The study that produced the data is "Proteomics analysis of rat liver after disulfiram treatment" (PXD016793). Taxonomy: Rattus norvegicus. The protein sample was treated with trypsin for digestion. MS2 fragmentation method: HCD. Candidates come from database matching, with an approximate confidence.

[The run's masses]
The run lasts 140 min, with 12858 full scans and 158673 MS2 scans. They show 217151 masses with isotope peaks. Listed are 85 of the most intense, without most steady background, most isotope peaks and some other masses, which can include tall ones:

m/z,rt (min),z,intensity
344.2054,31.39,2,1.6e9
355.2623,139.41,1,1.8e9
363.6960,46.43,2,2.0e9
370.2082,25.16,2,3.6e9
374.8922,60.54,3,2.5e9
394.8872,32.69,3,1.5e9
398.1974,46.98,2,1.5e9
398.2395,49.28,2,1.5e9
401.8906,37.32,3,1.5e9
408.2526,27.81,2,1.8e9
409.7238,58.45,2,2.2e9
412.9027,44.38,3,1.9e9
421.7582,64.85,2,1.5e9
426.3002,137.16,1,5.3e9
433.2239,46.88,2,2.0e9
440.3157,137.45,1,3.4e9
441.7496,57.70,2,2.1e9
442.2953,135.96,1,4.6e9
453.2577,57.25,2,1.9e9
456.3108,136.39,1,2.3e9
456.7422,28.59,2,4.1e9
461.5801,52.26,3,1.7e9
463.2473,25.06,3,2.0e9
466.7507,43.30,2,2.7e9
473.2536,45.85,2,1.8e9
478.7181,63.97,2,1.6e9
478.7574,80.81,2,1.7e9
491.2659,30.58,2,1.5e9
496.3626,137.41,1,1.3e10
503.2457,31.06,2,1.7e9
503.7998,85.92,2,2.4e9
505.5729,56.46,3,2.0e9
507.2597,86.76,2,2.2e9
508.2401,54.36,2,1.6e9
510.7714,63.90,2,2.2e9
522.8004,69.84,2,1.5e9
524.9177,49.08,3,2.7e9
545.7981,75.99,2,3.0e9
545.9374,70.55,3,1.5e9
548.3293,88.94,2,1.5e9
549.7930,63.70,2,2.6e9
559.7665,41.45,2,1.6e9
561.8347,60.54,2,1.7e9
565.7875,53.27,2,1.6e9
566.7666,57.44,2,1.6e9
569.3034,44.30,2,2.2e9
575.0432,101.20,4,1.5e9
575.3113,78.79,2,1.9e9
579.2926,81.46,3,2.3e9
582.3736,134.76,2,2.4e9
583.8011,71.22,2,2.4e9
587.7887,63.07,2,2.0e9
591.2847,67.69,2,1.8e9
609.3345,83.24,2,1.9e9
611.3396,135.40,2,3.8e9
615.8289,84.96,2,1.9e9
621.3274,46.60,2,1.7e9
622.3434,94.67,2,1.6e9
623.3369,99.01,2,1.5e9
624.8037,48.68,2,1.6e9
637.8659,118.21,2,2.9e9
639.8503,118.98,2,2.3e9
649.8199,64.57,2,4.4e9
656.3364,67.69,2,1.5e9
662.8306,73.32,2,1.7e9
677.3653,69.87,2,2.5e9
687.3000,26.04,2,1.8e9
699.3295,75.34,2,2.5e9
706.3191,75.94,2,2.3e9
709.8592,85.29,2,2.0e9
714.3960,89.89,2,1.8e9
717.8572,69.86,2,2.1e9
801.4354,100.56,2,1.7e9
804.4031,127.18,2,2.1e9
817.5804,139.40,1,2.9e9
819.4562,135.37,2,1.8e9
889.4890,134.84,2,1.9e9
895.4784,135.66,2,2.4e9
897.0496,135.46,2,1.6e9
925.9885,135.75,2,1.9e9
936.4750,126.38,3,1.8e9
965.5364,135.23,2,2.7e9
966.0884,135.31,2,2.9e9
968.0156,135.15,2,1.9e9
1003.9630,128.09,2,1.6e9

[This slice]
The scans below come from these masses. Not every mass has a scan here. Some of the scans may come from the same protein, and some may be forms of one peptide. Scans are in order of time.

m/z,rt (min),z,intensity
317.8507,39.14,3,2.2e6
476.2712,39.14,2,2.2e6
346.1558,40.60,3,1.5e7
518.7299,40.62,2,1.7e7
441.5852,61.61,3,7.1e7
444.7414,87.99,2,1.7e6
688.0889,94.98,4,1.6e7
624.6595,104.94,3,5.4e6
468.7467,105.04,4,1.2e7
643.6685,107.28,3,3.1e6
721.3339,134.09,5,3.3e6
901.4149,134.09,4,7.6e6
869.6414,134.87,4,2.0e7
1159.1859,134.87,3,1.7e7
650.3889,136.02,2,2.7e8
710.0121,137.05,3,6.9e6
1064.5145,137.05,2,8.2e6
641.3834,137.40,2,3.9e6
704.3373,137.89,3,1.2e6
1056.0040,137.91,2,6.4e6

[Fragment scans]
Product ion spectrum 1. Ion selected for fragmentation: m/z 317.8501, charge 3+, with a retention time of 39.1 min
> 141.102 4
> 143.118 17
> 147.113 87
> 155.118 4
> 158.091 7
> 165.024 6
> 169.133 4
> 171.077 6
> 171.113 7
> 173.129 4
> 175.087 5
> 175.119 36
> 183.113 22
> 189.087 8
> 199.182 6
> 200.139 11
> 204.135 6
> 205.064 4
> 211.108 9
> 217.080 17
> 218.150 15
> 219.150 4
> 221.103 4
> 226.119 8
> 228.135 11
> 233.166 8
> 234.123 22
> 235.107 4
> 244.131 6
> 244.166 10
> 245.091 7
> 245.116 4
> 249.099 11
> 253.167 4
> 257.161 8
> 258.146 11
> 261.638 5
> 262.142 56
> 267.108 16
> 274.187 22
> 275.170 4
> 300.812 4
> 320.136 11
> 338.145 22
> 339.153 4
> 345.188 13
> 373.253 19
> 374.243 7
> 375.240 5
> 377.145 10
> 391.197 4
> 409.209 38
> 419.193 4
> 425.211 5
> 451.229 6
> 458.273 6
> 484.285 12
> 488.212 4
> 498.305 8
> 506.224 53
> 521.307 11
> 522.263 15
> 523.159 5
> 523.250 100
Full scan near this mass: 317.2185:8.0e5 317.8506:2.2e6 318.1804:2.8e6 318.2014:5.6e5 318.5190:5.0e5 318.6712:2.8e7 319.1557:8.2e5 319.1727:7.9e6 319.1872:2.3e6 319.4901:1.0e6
Annotation:
y1: 175.119
b3: 338.145
y2: 274.187
y3: 373.253
b2: 267.108
y4-NH3: 484.285
b3-H2O: 320.136
b2-H2O: 249.099
y2-NH3: 257.161
b4(2+): 226.119
y1-NH3: 158.091
b4: 451.229
Shortlist:
1. EHALQVVR (0.99)
Source protein: Dolichyl pyrophosphate Man9GlcNAc2 alpha-1,3-glucosyltransferase (Alg6, Q3T1L5)

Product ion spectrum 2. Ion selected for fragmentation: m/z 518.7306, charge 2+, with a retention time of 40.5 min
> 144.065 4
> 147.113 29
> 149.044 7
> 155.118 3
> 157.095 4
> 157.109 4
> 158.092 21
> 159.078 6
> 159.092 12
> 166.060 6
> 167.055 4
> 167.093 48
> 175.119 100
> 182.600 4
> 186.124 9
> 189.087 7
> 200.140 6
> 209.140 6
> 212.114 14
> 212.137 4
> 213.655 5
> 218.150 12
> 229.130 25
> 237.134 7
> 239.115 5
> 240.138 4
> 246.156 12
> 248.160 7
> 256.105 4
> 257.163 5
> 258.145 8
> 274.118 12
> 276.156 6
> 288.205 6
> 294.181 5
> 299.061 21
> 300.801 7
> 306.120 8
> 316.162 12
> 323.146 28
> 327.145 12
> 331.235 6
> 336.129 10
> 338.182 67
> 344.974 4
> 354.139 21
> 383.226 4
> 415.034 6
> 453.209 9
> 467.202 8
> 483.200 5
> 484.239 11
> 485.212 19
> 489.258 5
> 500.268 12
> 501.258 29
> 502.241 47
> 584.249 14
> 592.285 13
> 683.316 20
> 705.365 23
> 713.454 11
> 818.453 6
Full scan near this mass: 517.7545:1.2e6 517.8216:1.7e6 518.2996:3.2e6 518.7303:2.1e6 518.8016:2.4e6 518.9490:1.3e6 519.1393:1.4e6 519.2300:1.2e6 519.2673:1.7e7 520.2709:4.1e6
Annotation:
y1: 175.119
y2: 338.182
b3: 354.139
y1-NH3: 158.092
y5: 683.316
b5: 584.249
b3-H2O: 336.129
b4: 453.209
a2: 189.087
internal HVMD: 483.200
y1-H2O: 157.109
Shortlist:
1. DTHVMDYR (0.99)
Source protein: Proteasome activator complex subunit 2 (Psme2, Q63798)

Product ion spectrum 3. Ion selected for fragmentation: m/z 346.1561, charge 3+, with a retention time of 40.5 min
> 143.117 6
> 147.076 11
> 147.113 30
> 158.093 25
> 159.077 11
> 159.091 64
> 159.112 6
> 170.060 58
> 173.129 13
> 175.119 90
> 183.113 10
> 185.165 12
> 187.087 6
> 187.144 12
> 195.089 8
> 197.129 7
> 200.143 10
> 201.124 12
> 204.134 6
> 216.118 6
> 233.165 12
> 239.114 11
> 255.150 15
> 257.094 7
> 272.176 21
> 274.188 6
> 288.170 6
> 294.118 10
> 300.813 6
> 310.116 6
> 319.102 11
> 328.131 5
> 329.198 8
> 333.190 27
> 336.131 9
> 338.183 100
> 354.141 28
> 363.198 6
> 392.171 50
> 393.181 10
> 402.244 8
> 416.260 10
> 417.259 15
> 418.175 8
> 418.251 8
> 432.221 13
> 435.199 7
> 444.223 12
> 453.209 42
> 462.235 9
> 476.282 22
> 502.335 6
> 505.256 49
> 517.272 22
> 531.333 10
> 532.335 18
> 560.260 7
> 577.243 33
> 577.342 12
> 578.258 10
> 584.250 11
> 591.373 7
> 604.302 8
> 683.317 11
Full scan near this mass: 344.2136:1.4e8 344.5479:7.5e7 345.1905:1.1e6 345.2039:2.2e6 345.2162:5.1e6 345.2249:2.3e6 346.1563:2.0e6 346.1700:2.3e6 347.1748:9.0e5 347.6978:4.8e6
The same neutral mass as scan 2, at another charge and at about the same time. Shared peaks include scan 2's b3, b4, b5, y1, y2 and y5.
Annotation:
y2: 338.183
y1: 175.119
b4: 453.209
b3: 354.141
y1-NH3: 158.093
y5: 683.317
b5: 584.250
b3-H2O: 336.131
b4-H2O: 435.199
Shortlist:
1. DTHVMDYR (0.99)
Source protein: Proteasome activator complex subunit 2 (Psme2, Q63798)

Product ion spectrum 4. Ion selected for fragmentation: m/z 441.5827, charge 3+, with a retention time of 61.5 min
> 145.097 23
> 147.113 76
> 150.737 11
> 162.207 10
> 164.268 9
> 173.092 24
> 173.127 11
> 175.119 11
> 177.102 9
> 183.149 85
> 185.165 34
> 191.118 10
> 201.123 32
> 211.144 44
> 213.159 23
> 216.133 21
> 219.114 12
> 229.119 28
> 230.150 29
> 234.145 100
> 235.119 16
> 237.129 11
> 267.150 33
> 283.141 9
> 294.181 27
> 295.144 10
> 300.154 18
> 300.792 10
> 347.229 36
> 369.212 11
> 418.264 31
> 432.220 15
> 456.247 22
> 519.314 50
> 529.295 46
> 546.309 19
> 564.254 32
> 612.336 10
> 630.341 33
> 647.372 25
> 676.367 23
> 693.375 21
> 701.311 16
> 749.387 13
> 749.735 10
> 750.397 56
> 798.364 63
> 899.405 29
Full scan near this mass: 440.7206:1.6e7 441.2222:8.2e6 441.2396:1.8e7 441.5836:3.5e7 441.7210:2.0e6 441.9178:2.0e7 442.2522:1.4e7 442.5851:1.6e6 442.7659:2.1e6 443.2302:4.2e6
Annotation:
y2: 234.145
y1: 147.113
y5: 519.314
b5: 529.295
y3: 347.229
y6-NH3: 630.341
y4-NH3(2+): 201.123
y4: 418.264
b2: 230.150
y6: 647.372
b6: 676.367
y2-H2O: 216.133
internal VEA: 300.154
Shortlist:
1. TKVEAFQTAISK (0.99)
Source protein: Proteasome activator complex subunit 2 (Psme2, Q63798)

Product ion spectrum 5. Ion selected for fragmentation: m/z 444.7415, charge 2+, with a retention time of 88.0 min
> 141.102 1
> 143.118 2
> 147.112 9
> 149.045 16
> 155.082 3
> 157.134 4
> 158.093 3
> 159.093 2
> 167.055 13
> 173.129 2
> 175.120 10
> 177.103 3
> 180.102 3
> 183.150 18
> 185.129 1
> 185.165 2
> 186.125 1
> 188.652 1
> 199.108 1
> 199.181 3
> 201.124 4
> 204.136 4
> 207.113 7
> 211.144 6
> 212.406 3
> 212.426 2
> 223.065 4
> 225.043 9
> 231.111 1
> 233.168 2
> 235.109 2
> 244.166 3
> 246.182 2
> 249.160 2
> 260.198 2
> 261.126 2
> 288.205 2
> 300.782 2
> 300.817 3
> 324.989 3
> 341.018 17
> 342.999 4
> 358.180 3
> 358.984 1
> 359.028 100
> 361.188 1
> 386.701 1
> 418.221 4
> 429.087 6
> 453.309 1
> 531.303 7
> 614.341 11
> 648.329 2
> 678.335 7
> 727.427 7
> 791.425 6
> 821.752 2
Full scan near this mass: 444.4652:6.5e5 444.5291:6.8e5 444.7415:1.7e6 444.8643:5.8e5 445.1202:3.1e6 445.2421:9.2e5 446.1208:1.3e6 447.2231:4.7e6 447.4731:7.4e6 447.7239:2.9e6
Annotation:
a2: 183.150
y5-CH4SO: 614.341
y1: 175.120
y6-CH4SO: 727.427
y4: 531.303
y5: 678.335
b2: 211.144
y6: 791.425
y3: 418.221
b3: 358.180
y1-NH3: 158.093
immonium W: 159.093
Shortlist:
1. PLM[+15.9949]LGWR (0.99)
Source protein: Peroxisomal acyl-coenzyme A oxidase 2 (Acox2, P97562)

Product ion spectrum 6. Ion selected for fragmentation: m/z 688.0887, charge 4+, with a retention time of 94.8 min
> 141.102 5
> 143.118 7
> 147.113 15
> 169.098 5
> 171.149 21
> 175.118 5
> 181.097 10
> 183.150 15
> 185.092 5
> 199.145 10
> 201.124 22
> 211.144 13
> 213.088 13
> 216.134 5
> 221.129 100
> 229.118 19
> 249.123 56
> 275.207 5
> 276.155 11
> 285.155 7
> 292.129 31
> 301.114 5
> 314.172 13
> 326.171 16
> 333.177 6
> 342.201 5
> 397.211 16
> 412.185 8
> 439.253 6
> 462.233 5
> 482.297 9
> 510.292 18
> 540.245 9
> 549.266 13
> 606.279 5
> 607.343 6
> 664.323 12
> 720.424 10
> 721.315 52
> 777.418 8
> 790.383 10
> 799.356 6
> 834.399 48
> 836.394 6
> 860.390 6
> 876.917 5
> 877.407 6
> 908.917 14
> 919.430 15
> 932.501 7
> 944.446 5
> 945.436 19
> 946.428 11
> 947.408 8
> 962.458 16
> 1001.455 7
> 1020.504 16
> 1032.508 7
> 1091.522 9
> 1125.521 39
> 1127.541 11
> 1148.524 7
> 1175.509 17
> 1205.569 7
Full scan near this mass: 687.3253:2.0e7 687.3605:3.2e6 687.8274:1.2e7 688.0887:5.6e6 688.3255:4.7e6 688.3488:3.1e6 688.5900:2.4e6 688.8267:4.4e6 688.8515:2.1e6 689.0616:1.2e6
Annotation:
b5: 510.292
b4: 397.211
y1: 147.113
y15(2+): 908.917
b7: 720.424
a5: 482.297
b9: 932.501
y14(2+): 860.390
b6: 607.343
b2: 169.098
a2: 141.102
y15-CH4SO(2+): 876.917
y2: 275.207
y15(3+): 606.279
Shortlist:
1. APLDIPIPDPPPKDDEM[+15.9949]ETEQEKK picked at isotope +1 (0.85)
Source protein: Proteasome activator complex subunit 2 (Psme2, Q63798)

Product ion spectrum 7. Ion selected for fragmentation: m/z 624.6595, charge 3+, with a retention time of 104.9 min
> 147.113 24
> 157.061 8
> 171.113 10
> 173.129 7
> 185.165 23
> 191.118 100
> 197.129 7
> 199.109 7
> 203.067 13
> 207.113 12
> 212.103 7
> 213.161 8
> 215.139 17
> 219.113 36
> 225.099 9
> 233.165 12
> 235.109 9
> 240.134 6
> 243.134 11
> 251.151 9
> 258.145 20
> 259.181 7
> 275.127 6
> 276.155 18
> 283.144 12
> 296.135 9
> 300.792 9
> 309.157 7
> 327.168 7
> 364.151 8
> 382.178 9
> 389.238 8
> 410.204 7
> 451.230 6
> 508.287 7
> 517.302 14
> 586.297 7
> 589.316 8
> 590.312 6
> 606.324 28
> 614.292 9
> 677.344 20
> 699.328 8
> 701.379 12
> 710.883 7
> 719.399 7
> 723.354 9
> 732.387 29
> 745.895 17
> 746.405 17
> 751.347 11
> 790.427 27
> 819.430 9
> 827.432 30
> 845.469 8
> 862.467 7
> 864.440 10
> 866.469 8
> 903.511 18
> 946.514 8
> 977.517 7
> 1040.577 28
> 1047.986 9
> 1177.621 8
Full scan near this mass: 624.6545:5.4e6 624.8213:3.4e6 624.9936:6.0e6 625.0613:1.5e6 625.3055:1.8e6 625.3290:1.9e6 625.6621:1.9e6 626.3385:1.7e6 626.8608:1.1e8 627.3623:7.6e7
Annotation:
a2: 191.118
b2: 219.113
y14(2+): 827.432
y9: 1040.577
y7: 790.427
y1: 147.113
y2-H2O: 258.145
y6: 677.344
y2: 276.155
y8: 903.511
internal EL-CO: 215.139
y13(2+): 745.895
internal YA-CO: 207.113
y12-H2O(2+): 701.379
internal EL: 243.134
internal YA: 235.109
b3: 382.178
internal LH: 251.151
internal YAE: 364.151
y10(2+): 589.316
y3: 389.238
y10: 1177.621
y5: 590.312
internal HH: 275.127
internal AELH: 451.230
Shortlist:
1. AFYAELHHIISSNLEK (0.99)
Source protein: Proteasome activator complex subunit 2 (Psme2, Q63798)

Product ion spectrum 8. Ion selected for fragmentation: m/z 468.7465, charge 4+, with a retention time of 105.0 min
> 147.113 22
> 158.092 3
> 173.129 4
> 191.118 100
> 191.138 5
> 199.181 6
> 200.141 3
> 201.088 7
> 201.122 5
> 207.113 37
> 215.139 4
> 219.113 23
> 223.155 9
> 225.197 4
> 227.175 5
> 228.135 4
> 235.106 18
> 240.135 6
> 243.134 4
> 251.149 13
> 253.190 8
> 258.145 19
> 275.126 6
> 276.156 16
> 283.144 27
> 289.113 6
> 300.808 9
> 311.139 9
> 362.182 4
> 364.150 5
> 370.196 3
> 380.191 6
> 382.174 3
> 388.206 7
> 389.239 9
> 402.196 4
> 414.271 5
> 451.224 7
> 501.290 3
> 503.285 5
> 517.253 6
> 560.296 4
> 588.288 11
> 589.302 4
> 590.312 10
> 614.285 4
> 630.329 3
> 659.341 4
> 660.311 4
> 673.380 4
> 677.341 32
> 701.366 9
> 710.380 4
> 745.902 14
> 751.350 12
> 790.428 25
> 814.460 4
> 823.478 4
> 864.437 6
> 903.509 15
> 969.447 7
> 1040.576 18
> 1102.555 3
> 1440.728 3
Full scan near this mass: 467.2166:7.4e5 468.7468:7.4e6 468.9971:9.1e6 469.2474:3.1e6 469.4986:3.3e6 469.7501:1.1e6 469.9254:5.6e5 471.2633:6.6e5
Same neutral mass as scan 7, at another charge and at about the same time. Recurring here: that scan's y2, y3, y5, y6, y7, y8, y9 and y13(2+).
Annotation:
a2: 191.118
internal YA-CO: 207.113
y6: 677.341
internal FY-CO: 283.144
y7: 790.428
b2: 219.113
y1: 147.113
y2-H2O: 258.145
internal YA: 235.106
y9: 1040.576
y2: 276.156
y8: 903.509
y13(2+): 745.902
internal LH: 251.149
y5: 590.312
y12-H2O(2+): 701.366
y3: 389.239
internal FY: 311.139
internal LH-CO: 223.155
internal AE: 201.088
internal LHH: 388.206
b8: 969.447
internal SSN: 289.113
internal II-CO: 199.181
internal ELHH: 517.253
internal ELH: 380.191
internal HH: 275.126
internal II: 227.175
internal YAE: 364.150
y4: 503.285
internal IS: 201.122
internal EL-CO: 215.139
internal ISSN: 402.196
internal EL: 243.134
internal ELH-H2O: 362.182
b10-H2O(2+): 589.302
y12(2+): 710.380
internal NL: 228.135
internal IS-CO: 173.129
y6-H2O: 659.341
y6-NH3: 660.311
internal LHHI: 501.290
b3: 382.174
internal NL-CO: 200.141
Shortlist:
1. AFYAELHHIISSNLEK (0.99)
Source protein: Proteasome activator complex subunit 2 (Psme2, Q63798)

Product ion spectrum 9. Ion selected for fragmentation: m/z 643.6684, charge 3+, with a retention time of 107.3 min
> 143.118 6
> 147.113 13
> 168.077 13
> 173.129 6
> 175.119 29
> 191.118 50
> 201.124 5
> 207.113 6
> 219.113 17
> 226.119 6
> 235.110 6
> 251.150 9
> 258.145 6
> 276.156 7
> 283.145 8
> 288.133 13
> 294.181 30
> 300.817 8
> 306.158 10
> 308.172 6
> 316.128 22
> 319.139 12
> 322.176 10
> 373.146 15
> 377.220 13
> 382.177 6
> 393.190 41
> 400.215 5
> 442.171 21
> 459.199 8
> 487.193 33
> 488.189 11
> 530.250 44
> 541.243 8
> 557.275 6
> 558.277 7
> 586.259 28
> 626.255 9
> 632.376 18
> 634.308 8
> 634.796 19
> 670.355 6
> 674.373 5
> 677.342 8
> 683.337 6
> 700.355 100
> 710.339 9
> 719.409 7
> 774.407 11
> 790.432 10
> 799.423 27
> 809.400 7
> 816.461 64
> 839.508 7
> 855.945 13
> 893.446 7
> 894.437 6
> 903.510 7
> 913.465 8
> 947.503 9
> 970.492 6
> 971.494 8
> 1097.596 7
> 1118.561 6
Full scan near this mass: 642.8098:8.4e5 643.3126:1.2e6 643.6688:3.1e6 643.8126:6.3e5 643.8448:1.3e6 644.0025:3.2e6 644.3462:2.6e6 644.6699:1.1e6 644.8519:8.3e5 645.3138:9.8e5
Relative to scan 8, this peptide measures about 57.03 Da heavier. Recurring here: scan 8's b2, b3, y1, y2, y6, y7 and y8. Moved by the same mass, divided by the ion's charge: that scan's y9 to 1097.596, y13(2+) to 774.407.
Annotation:
a2: 191.118
b2: 219.113
y1: 147.113
y14(2+): 855.945
y13(2+): 774.407
y7: 790.432
y6: 677.342
y2: 276.156
y9: 1097.596
y8: 903.510
b3: 382.177
y2-H2O: 258.145
y11(2+): 674.373
Shortlist:
1. AFYAELHH[+57.0215]IISSNLEK (0.70)
Source protein: Proteasome activator complex subunit 2 (Psme2, Q63798), if the peptide is right

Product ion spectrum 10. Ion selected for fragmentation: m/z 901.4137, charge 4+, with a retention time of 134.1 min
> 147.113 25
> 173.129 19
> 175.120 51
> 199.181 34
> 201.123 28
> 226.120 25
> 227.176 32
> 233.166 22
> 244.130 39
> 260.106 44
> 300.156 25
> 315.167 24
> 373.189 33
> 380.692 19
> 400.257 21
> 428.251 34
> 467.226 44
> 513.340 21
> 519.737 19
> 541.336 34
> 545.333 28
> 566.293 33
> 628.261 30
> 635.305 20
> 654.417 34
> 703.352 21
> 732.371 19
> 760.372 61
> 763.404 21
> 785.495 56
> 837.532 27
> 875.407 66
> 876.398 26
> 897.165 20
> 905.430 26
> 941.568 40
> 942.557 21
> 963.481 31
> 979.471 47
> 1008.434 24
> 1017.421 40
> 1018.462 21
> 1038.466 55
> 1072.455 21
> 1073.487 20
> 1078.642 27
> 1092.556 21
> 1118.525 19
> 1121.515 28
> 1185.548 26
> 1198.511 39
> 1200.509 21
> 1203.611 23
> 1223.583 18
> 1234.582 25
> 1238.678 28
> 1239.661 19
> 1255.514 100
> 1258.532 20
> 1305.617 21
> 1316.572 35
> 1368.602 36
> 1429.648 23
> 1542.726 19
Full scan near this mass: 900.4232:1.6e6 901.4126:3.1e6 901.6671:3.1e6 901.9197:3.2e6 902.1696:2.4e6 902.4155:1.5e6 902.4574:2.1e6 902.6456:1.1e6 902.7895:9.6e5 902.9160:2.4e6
Annotation:
y10: 1255.514
y7: 875.407
y6: 760.372
y8: 1038.466
y1: 175.120
y3: 467.226
y17-NH3(2+): 1017.421
y9: 1198.511
b2: 244.130
y11: 1368.602
b4: 428.251
b6: 654.417
internal IL-CO: 199.181
b5: 541.336
y4: 566.293
internal IL: 227.176
y10(2+): 628.261
b2-H2O: 226.120
internal DAI: 300.156
b3: 315.167
b11: 1203.611
a4: 400.257
y5: 703.352
a5: 513.340
y20(2+): 1200.509
b19-H2O(2+): 1073.487
precursor-NH3(4+): 897.165
y8(2+): 519.737
y6(2+): 380.692
Shortlist:
1. KDAILLTDAFDFSDHC[+57.0215]LNSALGC[+57.0215]YDGHVYER (0.99)
Source protein: Peroxisomal acyl-coenzyme A oxidase 2 (Acox2, P97562)
Probably co-isolated: MQLIMLC[+57.0215]YNPDFEK [z=2] - y1 147.113, b2 260.106, b3 373.189, y5 635.305, y10 1316.572, y11 1429.648, y12 1542.726

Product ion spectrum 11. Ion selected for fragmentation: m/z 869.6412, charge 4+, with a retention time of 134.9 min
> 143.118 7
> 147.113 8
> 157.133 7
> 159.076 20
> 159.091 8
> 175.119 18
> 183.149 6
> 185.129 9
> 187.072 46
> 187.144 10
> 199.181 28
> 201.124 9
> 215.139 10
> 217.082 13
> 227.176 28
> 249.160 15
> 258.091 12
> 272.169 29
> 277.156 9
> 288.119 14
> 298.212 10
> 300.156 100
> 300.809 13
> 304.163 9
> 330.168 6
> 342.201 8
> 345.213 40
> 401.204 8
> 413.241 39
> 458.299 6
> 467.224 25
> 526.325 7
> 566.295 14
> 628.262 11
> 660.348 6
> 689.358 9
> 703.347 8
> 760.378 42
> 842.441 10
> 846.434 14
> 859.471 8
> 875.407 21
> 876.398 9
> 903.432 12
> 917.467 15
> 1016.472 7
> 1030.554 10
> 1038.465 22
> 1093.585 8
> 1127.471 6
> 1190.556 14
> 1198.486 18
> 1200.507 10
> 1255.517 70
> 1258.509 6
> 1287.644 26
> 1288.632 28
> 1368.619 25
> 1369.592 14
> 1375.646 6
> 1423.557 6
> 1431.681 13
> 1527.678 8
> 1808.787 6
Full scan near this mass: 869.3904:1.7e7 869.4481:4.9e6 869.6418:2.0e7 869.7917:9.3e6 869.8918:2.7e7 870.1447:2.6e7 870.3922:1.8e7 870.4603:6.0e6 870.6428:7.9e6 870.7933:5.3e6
Annotation:
b3: 300.156
y10: 1255.517
b2: 187.072
y6: 760.378
b4: 413.241
internal IL-CO: 199.181
internal IL: 227.176
y3: 467.224
y11: 1368.619
y8: 1038.465
y7: 875.407
a2: 159.076
y9: 1198.486
y1: 175.119
internal TDA: 288.119
y4: 566.295
internal TD: 217.082
y10(2+): 628.262
internal LT-CO: 187.144
internal LT: 215.139
internal AIL: 298.212
y20(2+): 1200.507
y2: 304.163
internal AI: 185.129
y5: 703.347
internal LTDA: 401.204
b5: 526.325
internal AI-CO: 157.133
internal LTD: 330.168
Shortlist:
1. DAILLTDAFDFSDHC[+57.0215]LNSALGC[+57.0215]YDGHVYER picked at isotope +1 (0.80)
2. DAILLTDAFDFSDHC[+57.0215]LN[+0.9840]SALGC[+57.0215]YDGHVYER (0.20)
Source protein: Peroxisomal acyl-coenzyme A oxidase 2 (Acox2, P97562)

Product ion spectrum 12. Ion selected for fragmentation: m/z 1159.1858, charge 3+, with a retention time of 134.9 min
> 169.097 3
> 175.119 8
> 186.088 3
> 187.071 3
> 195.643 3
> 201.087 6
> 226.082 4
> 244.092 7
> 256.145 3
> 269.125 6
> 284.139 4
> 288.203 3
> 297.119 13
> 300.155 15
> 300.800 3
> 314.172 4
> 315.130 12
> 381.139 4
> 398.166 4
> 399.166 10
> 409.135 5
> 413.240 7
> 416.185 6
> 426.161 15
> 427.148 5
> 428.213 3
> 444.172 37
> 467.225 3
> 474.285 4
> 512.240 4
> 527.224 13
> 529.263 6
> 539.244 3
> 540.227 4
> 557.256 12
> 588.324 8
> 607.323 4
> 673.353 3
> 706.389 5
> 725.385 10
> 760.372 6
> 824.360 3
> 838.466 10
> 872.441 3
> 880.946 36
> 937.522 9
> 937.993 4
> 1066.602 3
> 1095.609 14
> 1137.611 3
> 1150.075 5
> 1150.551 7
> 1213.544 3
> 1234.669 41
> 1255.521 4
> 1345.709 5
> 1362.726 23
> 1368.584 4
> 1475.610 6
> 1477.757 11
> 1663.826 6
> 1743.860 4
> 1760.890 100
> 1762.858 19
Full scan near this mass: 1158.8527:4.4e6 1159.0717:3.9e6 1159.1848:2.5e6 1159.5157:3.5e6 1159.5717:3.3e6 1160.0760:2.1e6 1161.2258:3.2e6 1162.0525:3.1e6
Annotation:
b3: 300.155
y1: 175.119
b4: 413.240
y6: 760.372
y10: 1255.521
b2: 187.071
y3: 467.225
Shortlist:
1. DAILLTDAFDFSDHC[+57.0215]LNSALGC[+57.0215]YDGHVYER picked at isotope +1 (0.70)
2. DAILLTDAFDFSDHC[+57.0215]LN[+0.9840]SALGC[+57.0215]YDGHVYER (0.20)
Source protein: Peroxisomal acyl-coenzyme A oxidase 2 (Acox2, P97562)

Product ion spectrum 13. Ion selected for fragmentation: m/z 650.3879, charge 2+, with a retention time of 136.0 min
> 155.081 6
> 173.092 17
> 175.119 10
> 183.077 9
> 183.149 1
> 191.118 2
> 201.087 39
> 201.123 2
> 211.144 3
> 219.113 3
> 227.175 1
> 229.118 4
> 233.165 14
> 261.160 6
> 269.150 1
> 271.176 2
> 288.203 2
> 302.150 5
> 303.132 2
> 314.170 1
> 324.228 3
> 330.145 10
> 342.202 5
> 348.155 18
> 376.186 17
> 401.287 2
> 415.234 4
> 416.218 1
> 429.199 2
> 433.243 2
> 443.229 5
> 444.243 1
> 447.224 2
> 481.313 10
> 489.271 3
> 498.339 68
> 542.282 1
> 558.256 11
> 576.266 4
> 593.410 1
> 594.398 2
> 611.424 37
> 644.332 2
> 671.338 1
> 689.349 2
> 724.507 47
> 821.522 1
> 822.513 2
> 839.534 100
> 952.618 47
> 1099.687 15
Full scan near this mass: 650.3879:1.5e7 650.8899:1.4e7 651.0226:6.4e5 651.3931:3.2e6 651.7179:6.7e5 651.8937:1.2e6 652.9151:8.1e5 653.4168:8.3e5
Annotation:
y7: 839.534
y4: 498.339
y8: 952.618
y6: 724.507
b2: 201.087
y5: 611.424
b3: 348.155
internal FLD: 376.186
a2: 173.092
y9: 1099.687
internal FL-CO: 233.165
b5-H2O: 558.256
y1: 175.119
y4-NH3: 481.313
b3-H2O: 330.145
b2-H2O: 183.077
internal FL: 261.160
b4-H2O: 443.229
internal LDL: 342.202
internal LD: 229.118
b5: 576.266
internal LP: 211.144
internal AF: 219.113
internal LLP: 324.228
internal FLDL: 489.271
internal AF-CO: 191.118
y2-NH3: 271.176
y2: 288.203
b6: 689.349
internal LD-CO: 201.123
internal AFLD: 447.224
y3: 401.287
y7-NH3: 822.513
y5-NH3: 594.398
internal LP-CO: 183.149
y7-H2O: 821.522
b6-H2O: 671.338
internal LL: 227.175
Shortlist:
1. EAFLDLLPLIR (0.99)
Source protein: Peroxisomal acyl-coenzyme A oxidase 2 (Acox2, P97562)

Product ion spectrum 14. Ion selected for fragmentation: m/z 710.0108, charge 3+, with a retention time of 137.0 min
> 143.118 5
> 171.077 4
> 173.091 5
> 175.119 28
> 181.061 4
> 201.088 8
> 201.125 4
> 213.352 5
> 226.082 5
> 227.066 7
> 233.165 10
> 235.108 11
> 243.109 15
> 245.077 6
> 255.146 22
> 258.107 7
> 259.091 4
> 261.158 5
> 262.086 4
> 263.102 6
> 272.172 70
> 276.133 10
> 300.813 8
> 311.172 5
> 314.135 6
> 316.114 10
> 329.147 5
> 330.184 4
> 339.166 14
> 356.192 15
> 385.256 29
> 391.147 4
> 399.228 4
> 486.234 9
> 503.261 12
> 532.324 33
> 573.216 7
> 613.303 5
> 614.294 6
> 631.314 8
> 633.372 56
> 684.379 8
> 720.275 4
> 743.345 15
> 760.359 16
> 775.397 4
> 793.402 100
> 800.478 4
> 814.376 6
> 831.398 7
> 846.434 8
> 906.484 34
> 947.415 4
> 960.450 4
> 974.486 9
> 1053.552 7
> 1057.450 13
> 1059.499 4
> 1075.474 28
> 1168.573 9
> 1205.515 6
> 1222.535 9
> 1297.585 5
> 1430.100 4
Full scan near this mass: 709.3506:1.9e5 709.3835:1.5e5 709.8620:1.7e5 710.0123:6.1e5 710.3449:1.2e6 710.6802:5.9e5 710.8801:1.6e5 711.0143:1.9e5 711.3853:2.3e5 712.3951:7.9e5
Annotation:
y6: 793.402
y2: 272.172
y5: 633.372
y7: 906.484
y4: 532.324
y3: 385.256
y1: 175.119
b9: 1075.474
y2-NH3: 255.146
b6: 760.359
b2: 243.109
b3: 356.192
b3-NH3: 339.166
b9-H2O: 1057.450
b4: 503.261
internal DF-CO: 235.108
internal FQ: 276.133
internal AED: 316.114
internal LF-CO: 233.165
b10: 1222.535
y9: 1168.573
b4-NH3: 486.234
b5: 631.314
internal EA: 201.088
b7: 831.398
y8: 1053.552
internal ED-H2O: 227.066
internal QE: 258.107
internal ED: 245.077
internal DF: 263.102
b5-NH3: 614.294
b10-NH3: 1205.515
b7-NH3: 814.376
b2-NH3: 226.082
internal EA-CO: 173.091
b5-H2O: 613.303
internal QEA: 329.147
internal LF: 261.158
b8: 960.450
internal C[+57.0215]T: 262.086
y6-H2O: 775.397
Shortlist:
1. QNLFQEAEDFLC[+57.0215]TFLPR (0.99)
Source protein: Proteasome activator complex subunit 2 (Psme2, Q63798)

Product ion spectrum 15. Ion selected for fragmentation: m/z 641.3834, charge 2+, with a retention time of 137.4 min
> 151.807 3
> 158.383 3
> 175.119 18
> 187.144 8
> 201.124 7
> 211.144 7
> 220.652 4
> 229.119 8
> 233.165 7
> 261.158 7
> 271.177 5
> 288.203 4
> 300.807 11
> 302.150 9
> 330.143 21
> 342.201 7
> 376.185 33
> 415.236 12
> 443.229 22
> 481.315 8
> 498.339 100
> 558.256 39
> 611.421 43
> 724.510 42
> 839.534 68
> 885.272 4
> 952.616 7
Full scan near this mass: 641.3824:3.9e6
Against scan 13, the neutral mass is about 18.01 Da lighter. Recurring here: that scan's y1, y2, y4, y5, y6, y7 and y8. Moved by the same mass: scan 13's b3 to 330.143, b5 to 558.256.
Annotation:
y4: 498.339
y7: 839.534
y5: 611.421
y6: 724.510
b5: 558.256
internal FLD: 376.185
b4: 443.229
b3: 330.143
y1: 175.119
a4: 415.236
a3: 302.150
y4-NH3: 481.315
internal LD: 229.119
internal LP: 211.144
internal LD-CO: 201.124
internal FL-CO: 233.165
y8: 952.616
internal LDL: 342.201
internal FL: 261.158
y2-NH3: 271.177
y2: 288.203
Shortlist:
1. [-18.0106]-EAFLDLLPLIR (0.75)
Source protein: Peroxisomal acyl-coenzyme A oxidase 2 (Acox2, P97562), if the peptide is right

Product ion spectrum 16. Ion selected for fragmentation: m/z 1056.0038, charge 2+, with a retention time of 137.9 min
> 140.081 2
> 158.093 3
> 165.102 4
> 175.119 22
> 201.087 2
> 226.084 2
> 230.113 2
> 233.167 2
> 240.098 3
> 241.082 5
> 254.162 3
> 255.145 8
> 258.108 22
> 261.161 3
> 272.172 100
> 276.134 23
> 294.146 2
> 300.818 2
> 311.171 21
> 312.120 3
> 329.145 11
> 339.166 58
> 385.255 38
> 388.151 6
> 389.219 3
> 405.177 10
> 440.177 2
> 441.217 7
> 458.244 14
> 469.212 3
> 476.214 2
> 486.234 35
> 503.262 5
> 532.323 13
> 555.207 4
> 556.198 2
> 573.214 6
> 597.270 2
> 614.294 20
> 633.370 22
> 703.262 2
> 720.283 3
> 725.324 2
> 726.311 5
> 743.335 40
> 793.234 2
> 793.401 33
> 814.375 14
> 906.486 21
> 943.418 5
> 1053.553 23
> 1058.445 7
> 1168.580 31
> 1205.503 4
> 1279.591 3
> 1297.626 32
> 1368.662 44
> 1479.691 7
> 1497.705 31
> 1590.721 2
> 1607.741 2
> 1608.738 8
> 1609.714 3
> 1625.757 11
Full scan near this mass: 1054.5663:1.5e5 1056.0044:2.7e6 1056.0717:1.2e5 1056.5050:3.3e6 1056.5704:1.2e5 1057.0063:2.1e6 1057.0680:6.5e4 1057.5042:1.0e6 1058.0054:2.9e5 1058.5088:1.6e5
Against scan 14, this peptide measures about 17.02 Da lighter. Shared peaks include scan 14's y2, y3, y4, y5, y6, y7, y8 and y9. Moved by the same mass: scan 14's b3 to 339.166, b4 to 486.234, b5 to 614.294, b6 to 743.335, b7 to 814.375.
Annotation:
y2: 272.172
b3: 339.166
y11: 1368.662
b6: 743.335
y3: 385.255
b4: 486.234
y6: 793.401
y10: 1297.626
y12: 1497.705
y9: 1168.580
internal FQ: 276.134
y8: 1053.553
y1: 175.119
internal QE: 258.108
y5: 633.370
a3: 311.171
y7: 906.486
b5: 614.294
b7: 814.375
y4: 532.323
internal QEA: 329.145
y13: 1625.757
internal FQE: 405.177
y2-NH3: 255.145
y13-NH3: 1608.738
b9: 1058.445
y12-H2O: 1479.691
internal NLFQ: 503.262
b8: 943.418
b6-NH3: 726.311
b10: 1205.503
internal QE-H2O: 240.098
internal LFQ: 389.219
y2-H2O: 254.162
internal LF: 261.161
b4-NH3: 469.212
y1-NH3: 158.093
y13-H2O: 1607.741
b2: 226.084
internal QE-CO: 230.113
b5-NH3: 597.270
internal EA: 201.087
internal FQEA: 476.214
b6-H2O: 725.324
Shortlist:
1. [-17.0265]-QNLFQEAEDFLC[+57.0215]TFLPR (0.99)
Source protein: Proteasome activator complex subunit 2 (Psme2, Q63798)

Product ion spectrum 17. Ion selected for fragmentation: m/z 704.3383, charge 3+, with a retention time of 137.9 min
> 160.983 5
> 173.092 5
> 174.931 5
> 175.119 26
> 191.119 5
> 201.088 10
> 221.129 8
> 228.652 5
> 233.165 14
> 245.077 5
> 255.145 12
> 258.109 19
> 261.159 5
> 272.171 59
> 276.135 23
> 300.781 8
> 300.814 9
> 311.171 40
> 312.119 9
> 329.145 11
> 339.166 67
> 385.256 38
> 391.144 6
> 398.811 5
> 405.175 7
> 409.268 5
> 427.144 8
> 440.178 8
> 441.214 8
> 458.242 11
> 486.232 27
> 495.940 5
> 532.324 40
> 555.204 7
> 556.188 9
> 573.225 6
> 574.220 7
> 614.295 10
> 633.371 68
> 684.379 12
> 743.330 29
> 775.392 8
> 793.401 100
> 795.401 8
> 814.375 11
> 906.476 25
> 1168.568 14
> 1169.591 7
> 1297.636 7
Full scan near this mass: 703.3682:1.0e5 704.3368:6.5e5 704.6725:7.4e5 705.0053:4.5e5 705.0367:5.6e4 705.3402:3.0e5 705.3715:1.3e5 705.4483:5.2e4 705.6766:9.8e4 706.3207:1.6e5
Same neutral mass as scan 16, in a different charge state and at about the same time. Shared peaks include that scan's y2, y3, y4, y5, y6, y7, y9 and y10.
Annotation:
y6: 793.401
y5: 633.371
b3: 339.166
y2: 272.171
a3: 311.171
y4: 532.324
y3: 385.256
b6: 743.330
b4: 486.232
y1: 175.119
y7: 906.476
internal FQ: 276.135
internal QE: 258.109
y9: 1168.568
internal LF-CO: 233.165
y2-NH3: 255.145
b7: 814.375
a4: 458.242
internal QEA: 329.145
internal EA: 201.088
b5: 614.295
y6-H2O: 775.392
internal FQE: 405.175
y10: 1297.636
internal LF: 261.159
internal ED: 245.077
internal EA-CO: 173.092
Shortlist:
1. [-17.0265]-QNLFQEAEDFLC[+57.0215]TFLPR (0.99)
Source protein: Proteasome activator complex subunit 2 (Psme2, Q63798)

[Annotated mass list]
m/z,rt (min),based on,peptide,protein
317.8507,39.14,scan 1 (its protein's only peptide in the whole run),EHALQVVR,Alg6 (rests on one peptide)
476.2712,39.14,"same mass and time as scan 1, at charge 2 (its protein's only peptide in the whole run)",EHALQVVR,Alg6 (rests on one peptide)
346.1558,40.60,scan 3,DTHVMDYR,Psme2
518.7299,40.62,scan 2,DTHVMDYR,Psme2
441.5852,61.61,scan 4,TKVEAFQTAISK,Psme2
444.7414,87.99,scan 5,PLM[+15.9949]LGWR,Acox2
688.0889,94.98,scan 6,APLDIPIPDPPPKDDEM[+15.9949]ETEQEKK picked at isotope +1,Psme2
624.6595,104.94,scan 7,AFYAELHHIISSNLEK,Psme2
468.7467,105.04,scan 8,AFYAELHHIISSNLEK,Psme2
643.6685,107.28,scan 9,AFYAELHH[+57.0215]IISSNLEK (uncertain),"Psme2, if the peptide is right"
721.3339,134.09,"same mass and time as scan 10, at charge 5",KDAILLTDAFDFSDHC[+57.0215]LNSALGC[+57.0215]YDGHVYER,Acox2
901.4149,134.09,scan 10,KDAILLTDAFDFSDHC[+57.0215]LNSALGC[+57.0215]YDGHVYER,Acox2
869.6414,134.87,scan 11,DAILLTDAFDFSDHC[+57.0215]LNSALGC[+57.0215]YDGHVYER picked at isotope +1 (uncertain),Acox2
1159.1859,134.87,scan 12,DAILLTDAFDFSDHC[+57.0215]LNSALGC[+57.0215]YDGHVYER picked at isotope +1 (uncertain),Acox2
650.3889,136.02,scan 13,EAFLDLLPLIR,Acox2
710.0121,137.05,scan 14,QNLFQEAEDFLC[+57.0215]TFLPR,Psme2
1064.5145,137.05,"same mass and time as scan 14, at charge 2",QNLFQEAEDFLC[+57.0215]TFLPR,Psme2
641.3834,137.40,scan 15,[-18.0106]-EAFLDLLPLIR (uncertain),"Acox2, if the peptide is right"
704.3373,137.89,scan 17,[-17.0265]-QNLFQEAEDFLC[+57.0215]TFLPR,Psme2
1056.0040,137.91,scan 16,[-17.0265]-QNLFQEAEDFLC[+57.0215]TFLPR,Psme2

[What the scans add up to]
- Scans 2, 3, 4, 6, 7, 8, 14, 16 and 17: 5 peptides of Proteasome activator complex subunit 2 (Psme2, Q63798). These scans cover residues 22-38, 62-85, 154-165, 180-187 and 210-225 of its 238 residues. Scan 9 may belong here too.
- Scans 5, 10, 11, 12 and 13: 4 peptides of Peroxisomal acyl-coenzyme A oxidase 2 (Acox2, P97562). These scans cover residues 607-648 and 672-678 of its 681 residues. Scan 15 may belong here too.